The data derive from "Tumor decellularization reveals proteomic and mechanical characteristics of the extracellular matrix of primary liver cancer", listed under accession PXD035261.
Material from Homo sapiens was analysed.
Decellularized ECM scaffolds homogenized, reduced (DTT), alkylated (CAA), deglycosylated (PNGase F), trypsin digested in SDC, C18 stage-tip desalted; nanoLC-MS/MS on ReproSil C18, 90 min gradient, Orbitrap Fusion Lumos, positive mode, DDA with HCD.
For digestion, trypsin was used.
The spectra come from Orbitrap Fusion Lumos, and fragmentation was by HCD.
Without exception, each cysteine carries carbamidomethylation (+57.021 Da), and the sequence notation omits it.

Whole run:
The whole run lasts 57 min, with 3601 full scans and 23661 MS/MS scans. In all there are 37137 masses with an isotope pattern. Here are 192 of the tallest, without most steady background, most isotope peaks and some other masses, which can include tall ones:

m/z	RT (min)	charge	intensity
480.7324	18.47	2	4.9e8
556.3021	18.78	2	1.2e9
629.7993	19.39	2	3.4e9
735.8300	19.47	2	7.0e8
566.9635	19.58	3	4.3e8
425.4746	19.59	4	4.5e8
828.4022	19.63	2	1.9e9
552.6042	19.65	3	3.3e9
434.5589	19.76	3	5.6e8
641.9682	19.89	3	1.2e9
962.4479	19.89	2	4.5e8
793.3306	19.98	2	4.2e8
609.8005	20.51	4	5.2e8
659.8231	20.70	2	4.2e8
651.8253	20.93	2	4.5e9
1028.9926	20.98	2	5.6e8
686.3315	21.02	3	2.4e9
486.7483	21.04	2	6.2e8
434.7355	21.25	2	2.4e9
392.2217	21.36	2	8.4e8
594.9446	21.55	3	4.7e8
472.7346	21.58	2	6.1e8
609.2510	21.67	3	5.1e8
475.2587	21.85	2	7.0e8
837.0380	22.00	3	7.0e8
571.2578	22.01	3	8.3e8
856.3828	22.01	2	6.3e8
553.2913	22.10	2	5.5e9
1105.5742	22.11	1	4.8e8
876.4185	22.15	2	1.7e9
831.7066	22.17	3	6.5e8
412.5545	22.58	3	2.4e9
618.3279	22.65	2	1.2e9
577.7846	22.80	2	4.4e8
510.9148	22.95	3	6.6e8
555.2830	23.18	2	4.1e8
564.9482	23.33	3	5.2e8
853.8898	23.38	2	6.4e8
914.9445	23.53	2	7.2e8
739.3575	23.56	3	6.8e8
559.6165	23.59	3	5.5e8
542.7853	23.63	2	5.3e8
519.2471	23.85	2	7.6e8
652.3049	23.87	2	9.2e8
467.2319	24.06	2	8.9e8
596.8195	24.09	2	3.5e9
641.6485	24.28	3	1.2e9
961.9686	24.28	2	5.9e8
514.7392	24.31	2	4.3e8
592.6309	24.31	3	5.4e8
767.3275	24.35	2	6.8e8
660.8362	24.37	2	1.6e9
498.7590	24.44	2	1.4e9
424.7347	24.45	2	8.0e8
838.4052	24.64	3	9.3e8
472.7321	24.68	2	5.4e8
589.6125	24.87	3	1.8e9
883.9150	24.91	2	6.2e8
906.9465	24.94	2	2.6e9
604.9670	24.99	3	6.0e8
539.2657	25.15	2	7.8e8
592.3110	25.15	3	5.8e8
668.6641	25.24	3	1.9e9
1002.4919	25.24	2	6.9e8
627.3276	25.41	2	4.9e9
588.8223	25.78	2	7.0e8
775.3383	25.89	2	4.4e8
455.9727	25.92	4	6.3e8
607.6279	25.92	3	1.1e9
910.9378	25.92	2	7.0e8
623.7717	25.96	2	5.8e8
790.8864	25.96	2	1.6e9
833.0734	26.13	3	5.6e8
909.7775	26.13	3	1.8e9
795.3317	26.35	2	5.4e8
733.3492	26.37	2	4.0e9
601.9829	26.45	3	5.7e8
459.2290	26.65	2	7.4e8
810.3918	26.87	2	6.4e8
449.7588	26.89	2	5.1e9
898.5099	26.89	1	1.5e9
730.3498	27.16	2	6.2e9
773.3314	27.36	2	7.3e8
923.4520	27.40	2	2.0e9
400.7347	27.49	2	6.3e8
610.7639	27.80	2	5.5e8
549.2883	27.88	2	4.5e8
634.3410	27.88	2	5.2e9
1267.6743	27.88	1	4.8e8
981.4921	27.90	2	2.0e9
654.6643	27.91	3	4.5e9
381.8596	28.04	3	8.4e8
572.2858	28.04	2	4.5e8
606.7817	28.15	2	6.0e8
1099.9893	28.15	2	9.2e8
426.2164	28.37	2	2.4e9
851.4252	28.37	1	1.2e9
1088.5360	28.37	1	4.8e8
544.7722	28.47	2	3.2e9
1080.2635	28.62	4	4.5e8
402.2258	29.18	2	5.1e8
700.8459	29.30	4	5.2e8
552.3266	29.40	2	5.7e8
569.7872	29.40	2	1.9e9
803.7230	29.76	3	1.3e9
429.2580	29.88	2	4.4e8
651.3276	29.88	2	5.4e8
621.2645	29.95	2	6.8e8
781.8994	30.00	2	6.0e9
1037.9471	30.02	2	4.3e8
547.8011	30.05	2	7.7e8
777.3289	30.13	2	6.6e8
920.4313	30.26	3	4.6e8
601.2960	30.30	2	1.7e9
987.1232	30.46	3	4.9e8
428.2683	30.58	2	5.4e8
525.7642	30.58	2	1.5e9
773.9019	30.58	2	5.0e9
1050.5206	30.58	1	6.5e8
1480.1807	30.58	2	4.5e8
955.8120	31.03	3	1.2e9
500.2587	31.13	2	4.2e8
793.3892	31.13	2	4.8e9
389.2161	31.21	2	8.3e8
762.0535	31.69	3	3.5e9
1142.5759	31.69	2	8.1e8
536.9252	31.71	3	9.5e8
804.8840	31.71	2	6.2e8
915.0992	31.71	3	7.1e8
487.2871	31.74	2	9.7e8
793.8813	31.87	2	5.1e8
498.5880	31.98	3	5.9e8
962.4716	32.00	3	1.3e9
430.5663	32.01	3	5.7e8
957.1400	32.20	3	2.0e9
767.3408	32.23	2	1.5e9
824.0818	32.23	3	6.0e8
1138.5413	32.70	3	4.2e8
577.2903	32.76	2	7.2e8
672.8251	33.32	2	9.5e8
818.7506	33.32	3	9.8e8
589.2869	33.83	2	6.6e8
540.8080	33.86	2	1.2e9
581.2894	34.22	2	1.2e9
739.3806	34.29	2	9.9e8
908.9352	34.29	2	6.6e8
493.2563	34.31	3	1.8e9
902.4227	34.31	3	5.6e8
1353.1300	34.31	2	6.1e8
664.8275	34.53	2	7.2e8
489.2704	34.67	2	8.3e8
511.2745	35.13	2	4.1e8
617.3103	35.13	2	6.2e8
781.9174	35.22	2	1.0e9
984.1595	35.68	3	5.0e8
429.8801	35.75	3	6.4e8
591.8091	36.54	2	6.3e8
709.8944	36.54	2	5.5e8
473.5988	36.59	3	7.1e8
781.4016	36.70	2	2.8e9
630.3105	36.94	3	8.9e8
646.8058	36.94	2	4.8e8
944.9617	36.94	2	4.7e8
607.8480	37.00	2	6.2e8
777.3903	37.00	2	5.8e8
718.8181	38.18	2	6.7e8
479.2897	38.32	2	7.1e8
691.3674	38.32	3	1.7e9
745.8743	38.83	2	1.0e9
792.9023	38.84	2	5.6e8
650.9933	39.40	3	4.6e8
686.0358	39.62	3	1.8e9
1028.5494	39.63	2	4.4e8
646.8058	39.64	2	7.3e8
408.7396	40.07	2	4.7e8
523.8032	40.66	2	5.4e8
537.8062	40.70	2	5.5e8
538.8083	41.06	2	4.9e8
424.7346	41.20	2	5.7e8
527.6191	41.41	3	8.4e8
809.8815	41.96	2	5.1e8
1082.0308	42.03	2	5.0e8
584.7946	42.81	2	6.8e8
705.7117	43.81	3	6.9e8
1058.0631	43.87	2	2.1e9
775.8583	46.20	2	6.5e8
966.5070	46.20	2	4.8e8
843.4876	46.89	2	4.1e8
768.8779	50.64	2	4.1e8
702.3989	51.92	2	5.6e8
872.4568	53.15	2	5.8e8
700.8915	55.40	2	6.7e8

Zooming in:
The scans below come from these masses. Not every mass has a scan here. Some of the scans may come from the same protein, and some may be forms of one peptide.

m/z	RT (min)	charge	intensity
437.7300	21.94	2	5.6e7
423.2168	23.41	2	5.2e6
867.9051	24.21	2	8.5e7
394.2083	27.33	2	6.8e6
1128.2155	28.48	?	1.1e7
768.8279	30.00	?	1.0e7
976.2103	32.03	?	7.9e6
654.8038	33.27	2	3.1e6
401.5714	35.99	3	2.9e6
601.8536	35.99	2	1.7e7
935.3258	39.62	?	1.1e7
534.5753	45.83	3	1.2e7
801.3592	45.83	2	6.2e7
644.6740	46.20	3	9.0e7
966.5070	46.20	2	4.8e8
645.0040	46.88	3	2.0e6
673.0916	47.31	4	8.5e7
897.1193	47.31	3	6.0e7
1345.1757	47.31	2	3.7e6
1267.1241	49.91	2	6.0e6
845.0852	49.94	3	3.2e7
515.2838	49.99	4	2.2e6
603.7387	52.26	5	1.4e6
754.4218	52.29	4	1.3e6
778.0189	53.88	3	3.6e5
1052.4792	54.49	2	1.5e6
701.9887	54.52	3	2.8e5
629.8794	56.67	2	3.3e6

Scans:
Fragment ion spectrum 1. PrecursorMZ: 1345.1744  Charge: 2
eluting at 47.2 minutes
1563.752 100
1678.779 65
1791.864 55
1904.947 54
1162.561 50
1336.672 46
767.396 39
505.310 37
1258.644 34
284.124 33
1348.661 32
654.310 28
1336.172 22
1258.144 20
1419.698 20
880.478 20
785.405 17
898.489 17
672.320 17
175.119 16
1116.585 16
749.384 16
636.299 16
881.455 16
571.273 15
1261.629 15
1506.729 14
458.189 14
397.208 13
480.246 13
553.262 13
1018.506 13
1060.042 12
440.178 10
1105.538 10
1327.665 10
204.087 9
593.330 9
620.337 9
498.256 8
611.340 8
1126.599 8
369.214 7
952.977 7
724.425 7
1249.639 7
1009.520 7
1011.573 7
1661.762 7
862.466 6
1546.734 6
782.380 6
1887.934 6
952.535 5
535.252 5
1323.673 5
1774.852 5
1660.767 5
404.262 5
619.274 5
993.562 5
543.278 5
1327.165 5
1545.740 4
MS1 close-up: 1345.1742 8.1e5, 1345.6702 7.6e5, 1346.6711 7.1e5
Rank 1: SSPADITILLDGSASVGSHNFDTTKR
P(correct): 99%
Runners-up: -
From: Collagen alpha-1(VI) chain (COL6A1, P12109)
Assignments:
y1	175.119
y3	404.262
y4	505.310
y5	620.337
y7	881.455
y8	1018.506
y9	1105.538
y10	1162.561
y11	1261.629
y12	1348.661
y13	1419.698
y14	1506.729
y15	1563.752
y15++	782.380
y16	1678.779
y17	1791.864
y18	1904.947
y18++	952.977
y19++	1009.520
y20++	1060.042
y21++	1116.585
b5	458.189
b6	571.273
b7	672.320
b8	785.405
b9	898.489
b10	1011.573
b11	1126.599
y15-H2O	1545.740
y15-NH3	1546.734
y16-H2O	1660.767
y16-NH3	1661.762
y17-NH3	1774.852
y18-NH3	1887.934
y24-NH3++	1249.639
b5-H2O	440.178
b6-H2O	553.262
b7-H2O	654.310
b9-H2O	880.478
b10-H2O	993.562
b14-H2O	1323.673
a6	543.278
precursor-H2O++	1336.172
precursor-NH3++	1336.672
internal-PAD	284.124
internal-PADI	397.208
internal-PADIT	498.256
internal-PADITI	611.340

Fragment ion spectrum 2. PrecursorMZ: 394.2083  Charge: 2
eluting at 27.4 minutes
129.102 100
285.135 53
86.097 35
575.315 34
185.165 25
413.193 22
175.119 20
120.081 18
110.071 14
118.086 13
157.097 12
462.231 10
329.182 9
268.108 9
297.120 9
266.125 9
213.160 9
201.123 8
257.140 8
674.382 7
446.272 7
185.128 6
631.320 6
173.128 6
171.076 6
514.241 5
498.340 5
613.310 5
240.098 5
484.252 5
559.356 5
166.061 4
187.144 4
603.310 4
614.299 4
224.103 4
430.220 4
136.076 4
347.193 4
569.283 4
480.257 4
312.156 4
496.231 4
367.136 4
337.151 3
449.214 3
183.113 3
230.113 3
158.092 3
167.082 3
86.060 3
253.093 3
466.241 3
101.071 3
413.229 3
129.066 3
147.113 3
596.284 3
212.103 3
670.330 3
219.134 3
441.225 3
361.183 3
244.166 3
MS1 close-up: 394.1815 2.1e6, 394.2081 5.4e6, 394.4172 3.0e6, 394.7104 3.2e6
Rank 1: GVFHQTV
P(correct): 98%
Runners-up: -
From: Collagen alpha-1(VI) chain (COL6A1, P12109)
Assignments:
y1	118.086
y2	219.134
y3	347.193
y4	484.252
y5	631.320
b2	157.097
b4	441.225
b5	569.283
b6	670.330
y2-H2O	201.123
y3-H2O	329.182
y4-H2O	466.241
y5-H2O	613.310
y5-NH3	614.299
a2	129.102
a4	413.229
internal-FHQ	413.193
internal-FHQT	514.241
Imm-Q	101.071
Imm-H	110.071
Imm-F	120.081

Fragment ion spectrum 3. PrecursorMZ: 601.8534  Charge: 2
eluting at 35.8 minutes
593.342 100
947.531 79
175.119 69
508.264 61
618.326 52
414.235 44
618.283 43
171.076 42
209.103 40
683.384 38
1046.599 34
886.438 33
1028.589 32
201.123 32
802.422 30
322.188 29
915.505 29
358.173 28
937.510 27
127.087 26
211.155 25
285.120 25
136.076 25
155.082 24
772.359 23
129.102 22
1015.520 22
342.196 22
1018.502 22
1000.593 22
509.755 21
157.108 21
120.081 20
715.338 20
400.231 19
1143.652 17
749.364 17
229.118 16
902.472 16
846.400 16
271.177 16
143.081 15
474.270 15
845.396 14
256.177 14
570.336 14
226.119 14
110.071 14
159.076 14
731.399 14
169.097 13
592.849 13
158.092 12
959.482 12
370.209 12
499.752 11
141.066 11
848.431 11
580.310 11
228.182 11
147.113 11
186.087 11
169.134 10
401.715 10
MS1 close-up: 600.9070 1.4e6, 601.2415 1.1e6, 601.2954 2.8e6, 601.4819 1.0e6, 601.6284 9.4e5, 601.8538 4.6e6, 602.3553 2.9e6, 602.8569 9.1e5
Rank 1: RVPSYQALLR
P(correct): 99%
Runners-up: -
From: Collagen alpha-1(VI) chain (COL6A1, P12109)
Assignments:
y1	175.119
y8	947.531
y8++	474.270
y9	1046.599
b2	256.177
b7	802.422
b7++	401.715
b8	915.505
b9	1028.589
y1-H2O	157.108
y1-NH3	158.092
y2-NH3	271.177
a2	228.182
a9	1000.593
precursor-H2O++	592.849
precursor-NH3++	593.342
Imm-Y	136.076

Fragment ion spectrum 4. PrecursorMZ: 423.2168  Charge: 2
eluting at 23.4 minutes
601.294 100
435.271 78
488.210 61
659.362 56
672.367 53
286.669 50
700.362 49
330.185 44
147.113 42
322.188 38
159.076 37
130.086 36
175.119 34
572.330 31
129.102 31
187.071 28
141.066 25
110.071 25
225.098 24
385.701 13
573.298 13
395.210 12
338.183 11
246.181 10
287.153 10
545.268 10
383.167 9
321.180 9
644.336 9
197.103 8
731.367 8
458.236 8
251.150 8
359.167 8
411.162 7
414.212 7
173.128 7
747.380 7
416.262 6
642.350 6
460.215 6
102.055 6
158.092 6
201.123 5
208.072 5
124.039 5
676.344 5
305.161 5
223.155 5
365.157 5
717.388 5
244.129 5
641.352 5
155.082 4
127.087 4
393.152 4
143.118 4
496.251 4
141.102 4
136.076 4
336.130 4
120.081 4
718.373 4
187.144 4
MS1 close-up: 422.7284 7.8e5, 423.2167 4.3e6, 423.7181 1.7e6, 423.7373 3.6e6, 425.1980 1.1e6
Rank 1: GESHLFR
P(correct): 98%
Runners-up: -
From: Collagen alpha-1(VI) chain (COL6A1, P12109)
Assignments:
y1	175.119
y2	322.188
y3	435.271
y4	572.330
y4++	286.669
y5	659.362
y5++	330.185
b2	187.071
b4	411.162
y1-NH3	158.092
y2-NH3	305.161
y5-H2O	641.352
y5-H2O++	321.180
y6-H2O++	385.701
b4-H2O	393.152
a2	159.076
a4	383.167
precursor-H2O++	414.212
internal-SH-CO	197.103
internal-HL-CO	223.155
internal-SH	225.098
internal-HL	251.150
internal-SHL	338.183
Imm-E	102.055
Imm-H	110.071
Imm-F	120.081

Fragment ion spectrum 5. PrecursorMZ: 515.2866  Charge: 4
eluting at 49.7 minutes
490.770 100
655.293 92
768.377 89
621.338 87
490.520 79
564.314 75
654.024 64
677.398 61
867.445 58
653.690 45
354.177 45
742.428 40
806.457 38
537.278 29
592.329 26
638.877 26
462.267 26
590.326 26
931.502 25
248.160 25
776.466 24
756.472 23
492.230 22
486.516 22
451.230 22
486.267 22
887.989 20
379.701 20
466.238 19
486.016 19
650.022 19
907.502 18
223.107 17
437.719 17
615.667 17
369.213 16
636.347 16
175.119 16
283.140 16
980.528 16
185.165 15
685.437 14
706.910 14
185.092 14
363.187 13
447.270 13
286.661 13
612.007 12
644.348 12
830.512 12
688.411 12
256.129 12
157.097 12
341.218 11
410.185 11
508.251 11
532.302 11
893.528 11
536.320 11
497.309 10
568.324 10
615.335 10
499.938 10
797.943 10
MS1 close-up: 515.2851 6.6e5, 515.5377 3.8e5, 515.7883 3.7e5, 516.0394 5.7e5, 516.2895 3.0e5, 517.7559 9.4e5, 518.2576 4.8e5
Rank 1: VPSYQALLRGVFHQTVSR
P(correct): 99%
Runners-up: -
From: Collagen alpha-1(VI) chain (COL6A1, P12109)
Assignments:
y1	175.119
y4	462.267
y5	590.326
y12++	706.910
y13++	742.428
y14++	806.457
y15++	887.989
y15+++	592.329
y16++	931.502
y16+++	621.338
y17+++	653.690
y17++++	490.520
y5-H2O++	286.661
y14-NH3++	797.943
y17++++ isotope	490.770
y17+++ isotope	654.024
Probable co-eluting peptide: LGFHLPLEVAYQR, 3+, precursor 514.95. Ions: y3 466.238, y4 537.278, b5 568.324, y5 636.347, b8 907.502

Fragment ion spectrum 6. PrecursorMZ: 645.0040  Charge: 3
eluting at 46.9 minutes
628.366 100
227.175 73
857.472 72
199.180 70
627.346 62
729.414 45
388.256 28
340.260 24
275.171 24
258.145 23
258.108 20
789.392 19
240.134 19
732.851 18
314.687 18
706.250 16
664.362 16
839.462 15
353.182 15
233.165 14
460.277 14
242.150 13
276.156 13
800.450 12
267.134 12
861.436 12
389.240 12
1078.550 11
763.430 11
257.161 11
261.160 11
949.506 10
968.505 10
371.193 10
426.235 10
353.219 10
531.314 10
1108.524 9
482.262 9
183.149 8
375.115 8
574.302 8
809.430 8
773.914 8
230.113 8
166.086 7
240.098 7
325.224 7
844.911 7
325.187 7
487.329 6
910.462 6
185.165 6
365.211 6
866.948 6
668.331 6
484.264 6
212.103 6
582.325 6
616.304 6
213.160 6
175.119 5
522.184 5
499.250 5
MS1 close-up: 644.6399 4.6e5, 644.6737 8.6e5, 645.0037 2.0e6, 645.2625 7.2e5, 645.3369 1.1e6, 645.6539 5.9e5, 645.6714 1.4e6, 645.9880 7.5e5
Rank 1: LLLFSDGN[Deamidated]SQGATPAAIEK
P(correct): 90%
Runners-up: -
From: Collagen alpha-1(VI) chain (COL6A1, P12109)
Assignments:
y2	276.156
y3	389.240
y4	460.277
y5	531.314
y6	628.366
y6++	314.687
y7	729.414
y7++	365.211
y8	800.450
y9	857.472
y18++	910.462
b2	227.175
b3	340.260
b4	487.329
b8	861.436
y2-H2O	258.145
y9-H2O	839.462
y10-NH3	968.505
y10-H2O++	484.264
y17-H2O++	844.911
a2	199.180
internal-GAT-H2O	212.103
internal-GAT	230.113
internal-LF-CO	233.165
internal-PAA	240.134
internal-LF	261.160
internal-PAAI	353.219
internal-SDGN[Deamidated]	375.115
internal-PAAIE	482.262

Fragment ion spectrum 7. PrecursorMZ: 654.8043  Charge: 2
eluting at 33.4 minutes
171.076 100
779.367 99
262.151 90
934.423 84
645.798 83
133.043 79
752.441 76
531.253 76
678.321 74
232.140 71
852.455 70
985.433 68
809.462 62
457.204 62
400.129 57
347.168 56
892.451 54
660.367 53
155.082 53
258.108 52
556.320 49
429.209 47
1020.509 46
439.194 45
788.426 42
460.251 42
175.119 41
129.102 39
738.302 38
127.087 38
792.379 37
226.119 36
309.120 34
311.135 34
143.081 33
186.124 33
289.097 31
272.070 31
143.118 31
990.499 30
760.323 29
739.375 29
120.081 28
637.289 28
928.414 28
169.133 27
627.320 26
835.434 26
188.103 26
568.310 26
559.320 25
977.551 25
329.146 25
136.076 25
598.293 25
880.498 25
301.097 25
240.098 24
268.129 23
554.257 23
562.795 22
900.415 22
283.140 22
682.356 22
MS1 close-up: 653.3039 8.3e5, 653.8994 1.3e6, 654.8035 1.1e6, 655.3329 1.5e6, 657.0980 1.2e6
Rank 1: QCQLTFGPDSR
P(correct): 99%
Runners-up: -
From: A disintegrin and metalloproteinase with thrombospondin motifs 4 (ADAMTS4, O75173)
Assignments:
y1	175.119
y2	262.151
y5	531.253
y6	678.321
y7	779.367
y8	892.451
y9	1020.509
b2	289.097
y4-NH3	457.204
b2-NH3	272.070
b3-NH3	400.129
precursor-H2O++	645.798
Imm-F	120.081
Imm-C(cam)	133.043

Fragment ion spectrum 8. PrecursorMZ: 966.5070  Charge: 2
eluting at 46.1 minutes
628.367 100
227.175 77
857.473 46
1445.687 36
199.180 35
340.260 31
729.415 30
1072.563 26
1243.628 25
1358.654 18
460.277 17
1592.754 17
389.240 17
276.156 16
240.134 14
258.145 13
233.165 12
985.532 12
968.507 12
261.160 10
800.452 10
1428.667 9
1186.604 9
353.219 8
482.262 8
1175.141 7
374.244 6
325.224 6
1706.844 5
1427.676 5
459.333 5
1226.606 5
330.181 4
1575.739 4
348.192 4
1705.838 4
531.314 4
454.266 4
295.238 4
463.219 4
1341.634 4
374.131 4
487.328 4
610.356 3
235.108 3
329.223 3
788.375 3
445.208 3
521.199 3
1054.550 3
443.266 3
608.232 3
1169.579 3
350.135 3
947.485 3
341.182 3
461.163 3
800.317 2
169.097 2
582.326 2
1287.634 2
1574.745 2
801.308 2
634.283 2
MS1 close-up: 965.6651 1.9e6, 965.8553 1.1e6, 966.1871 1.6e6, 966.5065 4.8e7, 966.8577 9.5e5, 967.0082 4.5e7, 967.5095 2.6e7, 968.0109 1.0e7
Against scan 6, this peptide measures about 0.99 Da lighter. Recurring here: scan 6's y2, y3, y4, y5, y6, y7, y8 and y9.
Rank 1: LLLFSDGNSQGATPAAIEK
P(correct): 99%
Runners-up: -
From: Collagen alpha-1(VI) chain (COL6A1, P12109)
Assignments:
y2	276.156
y3	389.240
y4	460.277
y5	531.314
y6	628.367
y7	729.415
y8	800.452
y9	857.473
y10	985.532
y11	1072.563
y12	1186.604
y13	1243.628
y14	1358.654
y15	1445.687
y16	1592.754
y17	1705.838
b2	227.175
b3	340.260
b4	487.328
b9	947.485
y2-H2O	258.145
y6-H2O	610.356
y10-NH3	968.507
y11-H2O	1054.550
y12-NH3	1169.579
y13-NH3	1226.606
y14-NH3	1341.634
y15-H2O	1427.676
y15-NH3	1428.667
y16-H2O	1574.745
y16-NH3	1575.739
y16-NH3++	788.375
b13-NH3	1287.634
a2	199.180
a4	459.333
internal-PA	169.097
internal-LF-CO	233.165
internal-FS	235.108
internal-PAA	240.134
internal-LF	261.160
internal-LFS-H2O	330.181
internal-ATPA	341.182
internal-LFS	348.192
internal-FSD	350.135
internal-PAAI	353.219
internal-SDGN	374.131
internal-LLF	374.244
internal-LFSD	463.219
internal-PAAIE	482.262
y17 isotope	1706.844

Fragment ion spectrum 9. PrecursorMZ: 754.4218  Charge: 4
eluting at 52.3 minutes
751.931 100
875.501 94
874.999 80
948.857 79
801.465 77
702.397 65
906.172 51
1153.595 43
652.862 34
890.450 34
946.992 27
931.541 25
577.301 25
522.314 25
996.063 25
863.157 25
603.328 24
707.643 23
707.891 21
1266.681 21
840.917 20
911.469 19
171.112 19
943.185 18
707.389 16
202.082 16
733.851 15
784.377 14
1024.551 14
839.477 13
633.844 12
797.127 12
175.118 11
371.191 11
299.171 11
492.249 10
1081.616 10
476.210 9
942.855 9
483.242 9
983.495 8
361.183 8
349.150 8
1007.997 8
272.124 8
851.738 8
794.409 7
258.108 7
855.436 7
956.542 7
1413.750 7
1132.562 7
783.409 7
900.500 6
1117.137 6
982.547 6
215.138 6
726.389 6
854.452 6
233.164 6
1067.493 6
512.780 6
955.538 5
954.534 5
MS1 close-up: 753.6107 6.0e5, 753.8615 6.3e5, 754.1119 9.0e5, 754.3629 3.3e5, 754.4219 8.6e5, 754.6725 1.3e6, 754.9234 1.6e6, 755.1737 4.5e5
Rank 1: AVQEAQRAGIEIFVVVVGRQVNEPHIR
P(correct): 99%
Runners-up: -
From: Collagen alpha-1(VI) chain (COL6A1, P12109)
Assignments:
y1	175.118
y4	522.314
y10++	603.328
y11++	652.862
y12++	702.397
y13++	751.931
y14++	801.465
y15++	874.999
y16++	931.541
y17++	996.063
y22+++	839.477
y23+++	863.157
y24+++	906.172
y25+++	948.857
b2	171.112
b3	299.171
b7	783.409
b8	854.452
b9	911.469
b10	1024.551
b10++	512.780
b11	1153.595
b11++	577.301
b12	1266.681
b12++	633.844
b13	1413.750
internal-QE	258.108
internal-AGIE	371.191
y15++ isotope	875.501

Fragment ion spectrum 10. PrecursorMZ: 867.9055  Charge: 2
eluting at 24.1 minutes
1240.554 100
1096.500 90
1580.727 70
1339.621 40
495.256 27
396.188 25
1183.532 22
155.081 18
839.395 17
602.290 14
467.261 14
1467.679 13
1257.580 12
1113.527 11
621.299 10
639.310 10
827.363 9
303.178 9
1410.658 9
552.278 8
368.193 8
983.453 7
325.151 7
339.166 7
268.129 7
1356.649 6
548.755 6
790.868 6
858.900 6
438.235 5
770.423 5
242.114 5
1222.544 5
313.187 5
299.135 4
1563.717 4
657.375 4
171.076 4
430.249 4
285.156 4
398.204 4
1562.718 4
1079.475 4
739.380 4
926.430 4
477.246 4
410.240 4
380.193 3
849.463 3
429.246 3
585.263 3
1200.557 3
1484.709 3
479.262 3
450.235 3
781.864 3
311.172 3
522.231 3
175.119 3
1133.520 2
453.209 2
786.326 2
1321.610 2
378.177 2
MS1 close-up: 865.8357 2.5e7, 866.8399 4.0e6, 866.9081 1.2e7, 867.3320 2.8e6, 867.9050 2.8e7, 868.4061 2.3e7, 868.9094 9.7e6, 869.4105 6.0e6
Rank 1: GPP[Oxidation]GPP[Oxidation]GSSGP[Oxidation]P[Oxidation]GPAGATGR
P(correct): 15%
Runners-up: GPP[Oxidation]GPP[Oxidation]GSSGPP[Oxidation]GP[Oxidation]AGATGR 15%
The peaks do not settle the modification site.
From: Collagen alpha-4(IV) chain (COL4A4, P53420), if the peptide is right
Assignments (first sequence):
y1	175.119
y14	1200.557
y16	1410.658
y17	1467.679
y18	1580.727
y18++	790.868
y19++	839.395
b2	155.081
b3	268.129
b4	325.151
y14-NH3	1183.532
y18-H2O	1562.718
y18-H2O++	781.864
precursor-H2O++	858.900
internal-P[Oxidation]GPA	339.166
internal-P[Oxidation]GPAG	396.188
internal-PAGAT	398.204
y18-H2O isotope	1563.717

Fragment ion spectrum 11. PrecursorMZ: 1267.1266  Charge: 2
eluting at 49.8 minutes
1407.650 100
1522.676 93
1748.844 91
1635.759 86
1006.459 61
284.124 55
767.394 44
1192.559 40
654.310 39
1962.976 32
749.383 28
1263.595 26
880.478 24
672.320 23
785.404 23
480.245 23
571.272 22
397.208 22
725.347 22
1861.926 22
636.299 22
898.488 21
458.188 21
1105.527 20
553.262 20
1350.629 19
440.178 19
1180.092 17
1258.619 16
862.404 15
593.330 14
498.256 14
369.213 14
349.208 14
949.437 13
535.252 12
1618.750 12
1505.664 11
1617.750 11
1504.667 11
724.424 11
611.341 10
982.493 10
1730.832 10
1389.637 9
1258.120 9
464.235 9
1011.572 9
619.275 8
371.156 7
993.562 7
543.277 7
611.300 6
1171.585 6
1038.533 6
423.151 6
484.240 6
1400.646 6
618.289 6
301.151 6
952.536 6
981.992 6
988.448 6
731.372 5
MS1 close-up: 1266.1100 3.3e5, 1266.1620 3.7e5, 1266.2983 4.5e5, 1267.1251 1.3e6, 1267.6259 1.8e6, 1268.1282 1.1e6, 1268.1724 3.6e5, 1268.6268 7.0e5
Relative to scan 1, this peptide measures about 156.10 Da lighter. The peaks in common include scan 1's b5, b6, b7, b8, b9 and b10. Shifted by that mass: that scan's y4 to 349.208 (y3 here), y5 to 464.235 (y4 here), y7 to 725.347 (y6 here), y8 to 862.404 (y7 here), y9 to 949.437 (y8 here).
Rank 1: SSPADITILLDGSASVGSHNFDTTK
P(correct): 99%
Runners-up: -
From: Collagen alpha-1(VI) chain (COL6A1, P12109)
Assignments:
y3	349.208
y4	464.235
y5	611.300
y6	725.347
y7	862.404
y8	949.437
y9	1006.459
y10	1105.527
y11	1192.559
y12	1263.595
y13	1350.629
y14	1407.650
y15	1522.676
y16	1635.759
y17	1748.844
y18	1861.926
y19	1962.976
y19++	981.992
y20++	1038.533
y23++	1180.092
b5	458.188
b6	571.272
b7	672.320
b8	785.404
b9	898.488
b10	1011.572
y9-H2O	988.448
y14-H2O	1389.637
y15-H2O	1504.667
y16-H2O	1617.750
y17-H2O	1730.832
y23-NH3++	1171.585
b5-H2O	440.178
b6-H2O	553.262
b7-H2O	654.310
b8-H2O	767.394
b9-H2O	880.478
b10-H2O	993.562
a6	543.277
precursor-H2O++	1258.120
precursor-NH3++	1258.619
internal-PAD	284.124
internal-SPAD	371.156
internal-PADI	397.208
internal-PADIT	498.256
internal-PADITI	611.341
y19++ isotope	982.493
y15-H2O isotope	1505.664
y16-H2O isotope	1618.750

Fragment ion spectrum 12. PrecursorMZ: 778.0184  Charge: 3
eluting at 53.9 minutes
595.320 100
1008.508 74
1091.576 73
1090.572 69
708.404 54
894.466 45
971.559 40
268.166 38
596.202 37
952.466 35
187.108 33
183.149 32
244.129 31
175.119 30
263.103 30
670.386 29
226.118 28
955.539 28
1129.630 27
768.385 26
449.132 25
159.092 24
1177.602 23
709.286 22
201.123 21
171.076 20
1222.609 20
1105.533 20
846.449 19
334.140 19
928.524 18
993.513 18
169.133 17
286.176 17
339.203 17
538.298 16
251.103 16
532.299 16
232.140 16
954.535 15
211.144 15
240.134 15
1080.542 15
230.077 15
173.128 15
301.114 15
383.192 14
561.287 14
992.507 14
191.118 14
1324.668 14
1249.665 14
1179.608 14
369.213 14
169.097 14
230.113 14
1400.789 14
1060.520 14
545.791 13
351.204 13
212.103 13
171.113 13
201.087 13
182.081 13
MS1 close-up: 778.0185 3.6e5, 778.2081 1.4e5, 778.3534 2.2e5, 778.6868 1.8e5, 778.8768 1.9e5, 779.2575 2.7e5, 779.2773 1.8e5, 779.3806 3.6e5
Rank 1: DAM[Oxidation]DFINDATDVNDALGYVTR
P(correct): 99%
Runners-up: -
From: Collagen alpha-1(VI) chain (COL6A1, P12109)
Assignments:
y1	175.119
y4	538.298
y5	595.320
y6	708.404
y8	894.466
y9	1008.508
y11	1222.609
b4	449.132
b5	596.202
b6	709.286
internal-NDA	301.114

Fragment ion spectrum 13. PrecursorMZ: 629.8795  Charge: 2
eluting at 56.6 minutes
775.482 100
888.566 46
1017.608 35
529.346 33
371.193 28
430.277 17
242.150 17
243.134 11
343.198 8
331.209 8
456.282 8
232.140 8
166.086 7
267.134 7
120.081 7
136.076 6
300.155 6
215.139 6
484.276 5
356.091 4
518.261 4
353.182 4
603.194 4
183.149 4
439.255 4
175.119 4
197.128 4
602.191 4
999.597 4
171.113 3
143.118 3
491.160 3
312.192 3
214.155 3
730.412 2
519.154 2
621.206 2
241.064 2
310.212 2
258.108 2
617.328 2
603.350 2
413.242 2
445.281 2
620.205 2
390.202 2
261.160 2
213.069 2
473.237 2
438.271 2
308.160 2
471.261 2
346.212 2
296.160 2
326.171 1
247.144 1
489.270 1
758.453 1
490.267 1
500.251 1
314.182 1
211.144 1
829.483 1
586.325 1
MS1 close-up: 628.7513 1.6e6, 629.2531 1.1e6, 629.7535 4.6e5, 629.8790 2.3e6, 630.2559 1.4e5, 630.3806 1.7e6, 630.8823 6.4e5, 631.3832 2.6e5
Rank 1: AGIEIFVVVVGR
P(correct): 99%
Runners-up: -
From: Collagen alpha-1(VI) chain (COL6A1, P12109)
Assignments:
y1	175.119
y2	232.140
y3	331.209
y4	430.277
y5	529.346
y7	775.482
y8	888.566
y9	1017.608
b3	242.150
b4	371.193
b5	484.276
b7	730.412
b8	829.483
y3-NH3	314.182
y7-NH3	758.453
y9-H2O	999.597
b4-H2O	353.182
a3	214.155
a4	343.198
a5	456.282
internal-GI-CO	143.118
internal-GI	171.113
internal-IE-CO	215.139
internal-IE	243.134
internal-FV	247.144
internal-IF	261.160
internal-GIE	300.155
internal-FVV	346.212
internal-EIF	390.202
internal-GIEI	413.242
internal-FVVV	445.281
internal-EIFV	489.270
Imm-F	120.081

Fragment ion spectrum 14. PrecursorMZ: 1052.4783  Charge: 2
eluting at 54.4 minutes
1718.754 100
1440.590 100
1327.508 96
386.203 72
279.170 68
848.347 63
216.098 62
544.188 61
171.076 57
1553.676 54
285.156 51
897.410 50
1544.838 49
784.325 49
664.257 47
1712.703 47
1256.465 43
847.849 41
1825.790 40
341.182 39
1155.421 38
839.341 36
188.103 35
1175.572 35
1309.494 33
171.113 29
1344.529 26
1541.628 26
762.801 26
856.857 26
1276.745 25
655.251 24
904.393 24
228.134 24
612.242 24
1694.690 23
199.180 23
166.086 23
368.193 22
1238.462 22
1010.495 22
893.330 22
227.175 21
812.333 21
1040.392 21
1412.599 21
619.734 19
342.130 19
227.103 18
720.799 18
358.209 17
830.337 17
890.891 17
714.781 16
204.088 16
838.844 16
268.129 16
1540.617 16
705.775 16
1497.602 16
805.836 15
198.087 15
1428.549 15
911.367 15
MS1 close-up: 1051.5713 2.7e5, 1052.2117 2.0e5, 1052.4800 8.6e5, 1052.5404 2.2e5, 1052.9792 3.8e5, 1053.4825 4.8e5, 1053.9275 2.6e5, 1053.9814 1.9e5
Rank 1: GLNTPEDSDPDHFDTAILF
P(correct): 90%
Runners-up: -
From: A disintegrin and metalloproteinase with thrombospondin motifs 4 (ADAMTS4, O75173)
Assignments:
y1	166.086
y2	279.170
y10	1175.572
y15	1718.754
b2	171.113
b3	285.156
b4	386.203
b14	1540.617
b16	1712.703
b16++	856.857
b17	1825.790
b3-NH3	268.129
b4-H2O	368.193
b9-H2O	911.367
b15-H2O++	812.333
b16-H2O	1694.690
b16-H2O++	847.849
b16-NH3++	848.347
b17-H2O++	904.393
a4	358.209
internal-PED	342.130
internal-PEDSD	544.188
internal-PDHFD	612.242
b14 isotope	1541.628

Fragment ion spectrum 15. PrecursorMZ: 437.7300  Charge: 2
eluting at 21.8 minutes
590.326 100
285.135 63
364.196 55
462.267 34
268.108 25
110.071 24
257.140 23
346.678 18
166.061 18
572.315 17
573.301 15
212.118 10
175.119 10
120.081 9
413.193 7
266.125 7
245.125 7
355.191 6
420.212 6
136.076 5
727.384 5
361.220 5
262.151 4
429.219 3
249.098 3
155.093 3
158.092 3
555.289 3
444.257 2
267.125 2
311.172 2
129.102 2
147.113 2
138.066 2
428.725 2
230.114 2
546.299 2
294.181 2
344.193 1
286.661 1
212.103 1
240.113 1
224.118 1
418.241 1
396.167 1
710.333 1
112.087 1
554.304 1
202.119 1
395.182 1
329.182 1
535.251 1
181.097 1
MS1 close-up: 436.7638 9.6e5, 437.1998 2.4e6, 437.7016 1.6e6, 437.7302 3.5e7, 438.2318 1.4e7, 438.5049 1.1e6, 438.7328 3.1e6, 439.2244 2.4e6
Relative to scan 5, this peptide measures about 1183.67 Da lighter. Shared peaks include that scan's y1, y4 and y5.
Rank 1: FHQTVSR
P(correct): 99%
Runners-up: -
From: Collagen alpha-1(VI) chain (COL6A1, P12109)
Assignments:
y1	175.119
y2	262.151
y3	361.220
y4	462.267
y5	590.326
y6	727.384
y6++	364.196
b2	285.135
b3	413.193
y1-NH3	158.092
y2-NH3	245.125
y3-NH3	344.193
y4-H2O	444.257
y5-H2O	572.315
y5-NH3	573.301
y5-H2O++	286.661
y6-H2O++	355.191
b2-H2O	267.125
b3-H2O	395.182
b3-NH3	396.167
a2	257.140
precursor-H2O++	428.725
precursor-NH3++	429.219
internal-QT-CO	202.119
internal-QT-H2O	212.103
internal-QT	230.114
internal-HQ	266.125
internal-QTV-H2O	311.172
internal-QTV	329.182
Imm-H	110.071
Imm-R-NH3	112.087
Imm-F	120.081

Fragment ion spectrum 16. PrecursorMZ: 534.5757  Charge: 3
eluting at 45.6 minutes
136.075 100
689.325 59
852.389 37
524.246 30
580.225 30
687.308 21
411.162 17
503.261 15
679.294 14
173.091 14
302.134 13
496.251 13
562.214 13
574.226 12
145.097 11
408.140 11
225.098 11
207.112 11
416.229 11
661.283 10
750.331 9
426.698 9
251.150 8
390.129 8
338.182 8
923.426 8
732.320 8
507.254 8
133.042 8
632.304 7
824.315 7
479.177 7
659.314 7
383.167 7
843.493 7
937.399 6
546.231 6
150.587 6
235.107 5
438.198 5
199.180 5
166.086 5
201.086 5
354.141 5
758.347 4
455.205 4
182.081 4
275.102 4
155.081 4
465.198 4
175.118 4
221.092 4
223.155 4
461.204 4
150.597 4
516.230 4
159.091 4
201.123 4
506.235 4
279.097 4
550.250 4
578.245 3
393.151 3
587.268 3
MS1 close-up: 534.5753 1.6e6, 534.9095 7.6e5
Rank 1: TAEYDVAYGESHLF
P(correct): 99%
Runners-up: -
From: Collagen alpha-1(VI) chain (COL6A1, P12109)
Assignments:
y1	166.086
y3	416.229
y4	503.261
y5	632.304
y6	689.325
y7	852.389
y7++	426.698
y8	923.426
b2	173.091
b3	302.134
b4	465.198
b5	580.225
b6	679.294
b7	750.331
b2-H2O	155.081
b5-H2O	562.214
b6-H2O	661.283
b7-H2O	732.320
a2	145.097
internal-AE	201.086
internal-AY-CO	207.112
internal-YG	221.092
internal-HL-CO	223.155
internal-SH	225.098
internal-AY	235.107
internal-HL	251.150
internal-YD	279.097
internal-SHL	338.182
internal-ESH	354.141
internal-EYD-H2O	390.129
internal-EYD	408.140
internal-GESH	411.162
internal-AEYD	479.177
Imm-Y	136.075

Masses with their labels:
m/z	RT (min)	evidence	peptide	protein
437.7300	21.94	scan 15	FHQTVSR	COL6A1
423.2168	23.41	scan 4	GESHLFR	COL6A1
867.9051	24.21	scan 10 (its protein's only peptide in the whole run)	GPP[Oxidation]GPP[Oxidation]GSSGP[Oxidation]P[Oxidation]GPAGATGR (only a guess)	COL4A4, if the peptide is right (rests on one peptide)
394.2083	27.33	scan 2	GVFHQTV	COL6A1
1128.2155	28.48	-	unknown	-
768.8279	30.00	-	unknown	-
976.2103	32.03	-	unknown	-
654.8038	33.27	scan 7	QCQLTFGPDSR	ADAMTS4
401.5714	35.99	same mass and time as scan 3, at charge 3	RVPSYQALLR	COL6A1
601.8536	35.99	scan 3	RVPSYQALLR	COL6A1
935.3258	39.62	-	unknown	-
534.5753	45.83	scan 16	TAEYDVAYGESHLF	COL6A1
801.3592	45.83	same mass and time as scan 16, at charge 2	TAEYDVAYGESHLF	COL6A1
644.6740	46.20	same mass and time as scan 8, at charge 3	LLLFSDGNSQGATPAAIEK	COL6A1
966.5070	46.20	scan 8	LLLFSDGNSQGATPAAIEK	COL6A1
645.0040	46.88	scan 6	LLLFSDGN[Deamidated]SQGATPAAIEK	COL6A1
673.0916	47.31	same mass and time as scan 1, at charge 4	SSPADITILLDGSASVGSHNFDTTKR	COL6A1
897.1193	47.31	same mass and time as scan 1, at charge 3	SSPADITILLDGSASVGSHNFDTTKR	COL6A1
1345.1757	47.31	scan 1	SSPADITILLDGSASVGSHNFDTTKR	COL6A1
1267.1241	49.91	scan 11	SSPADITILLDGSASVGSHNFDTTK	COL6A1
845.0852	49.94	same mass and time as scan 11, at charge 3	SSPADITILLDGSASVGSHNFDTTK	COL6A1
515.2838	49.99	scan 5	VPSYQALLRGVFHQTVSR	COL6A1
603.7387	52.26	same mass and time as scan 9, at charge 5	AVQEAQRAGIEIFVVVVGRQVNEPHIR	COL6A1
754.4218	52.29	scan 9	AVQEAQRAGIEIFVVVVGRQVNEPHIR	COL6A1
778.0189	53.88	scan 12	DAM[Oxidation]DFINDATDVNDALGYVTR	COL6A1
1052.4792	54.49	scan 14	GLNTPEDSDPDHFDTAILF	ADAMTS4
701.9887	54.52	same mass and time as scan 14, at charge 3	GLNTPEDSDPDHFDTAILF	ADAMTS4
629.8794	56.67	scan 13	AGIEIFVVVVGR	COL6A1

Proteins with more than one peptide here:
- Scans 1, 2, 3, 4, 5, 6, 8, 9, 11, 12, 13, 15 and 16: 12 peptides of Collagen alpha-1(VI) chain (COL6A1, P12109). These scans cover residues 825-850, 905-925, 939-984 and 991-1023 of its 1028 residues.
- Scans 7 and 14: 2 peptides of A disintegrin and metalloproteinase with thrombospondin motifs 4 (ADAMTS4, O75173). These scans cover residues 298-316 and 448-458 of its 837 residues.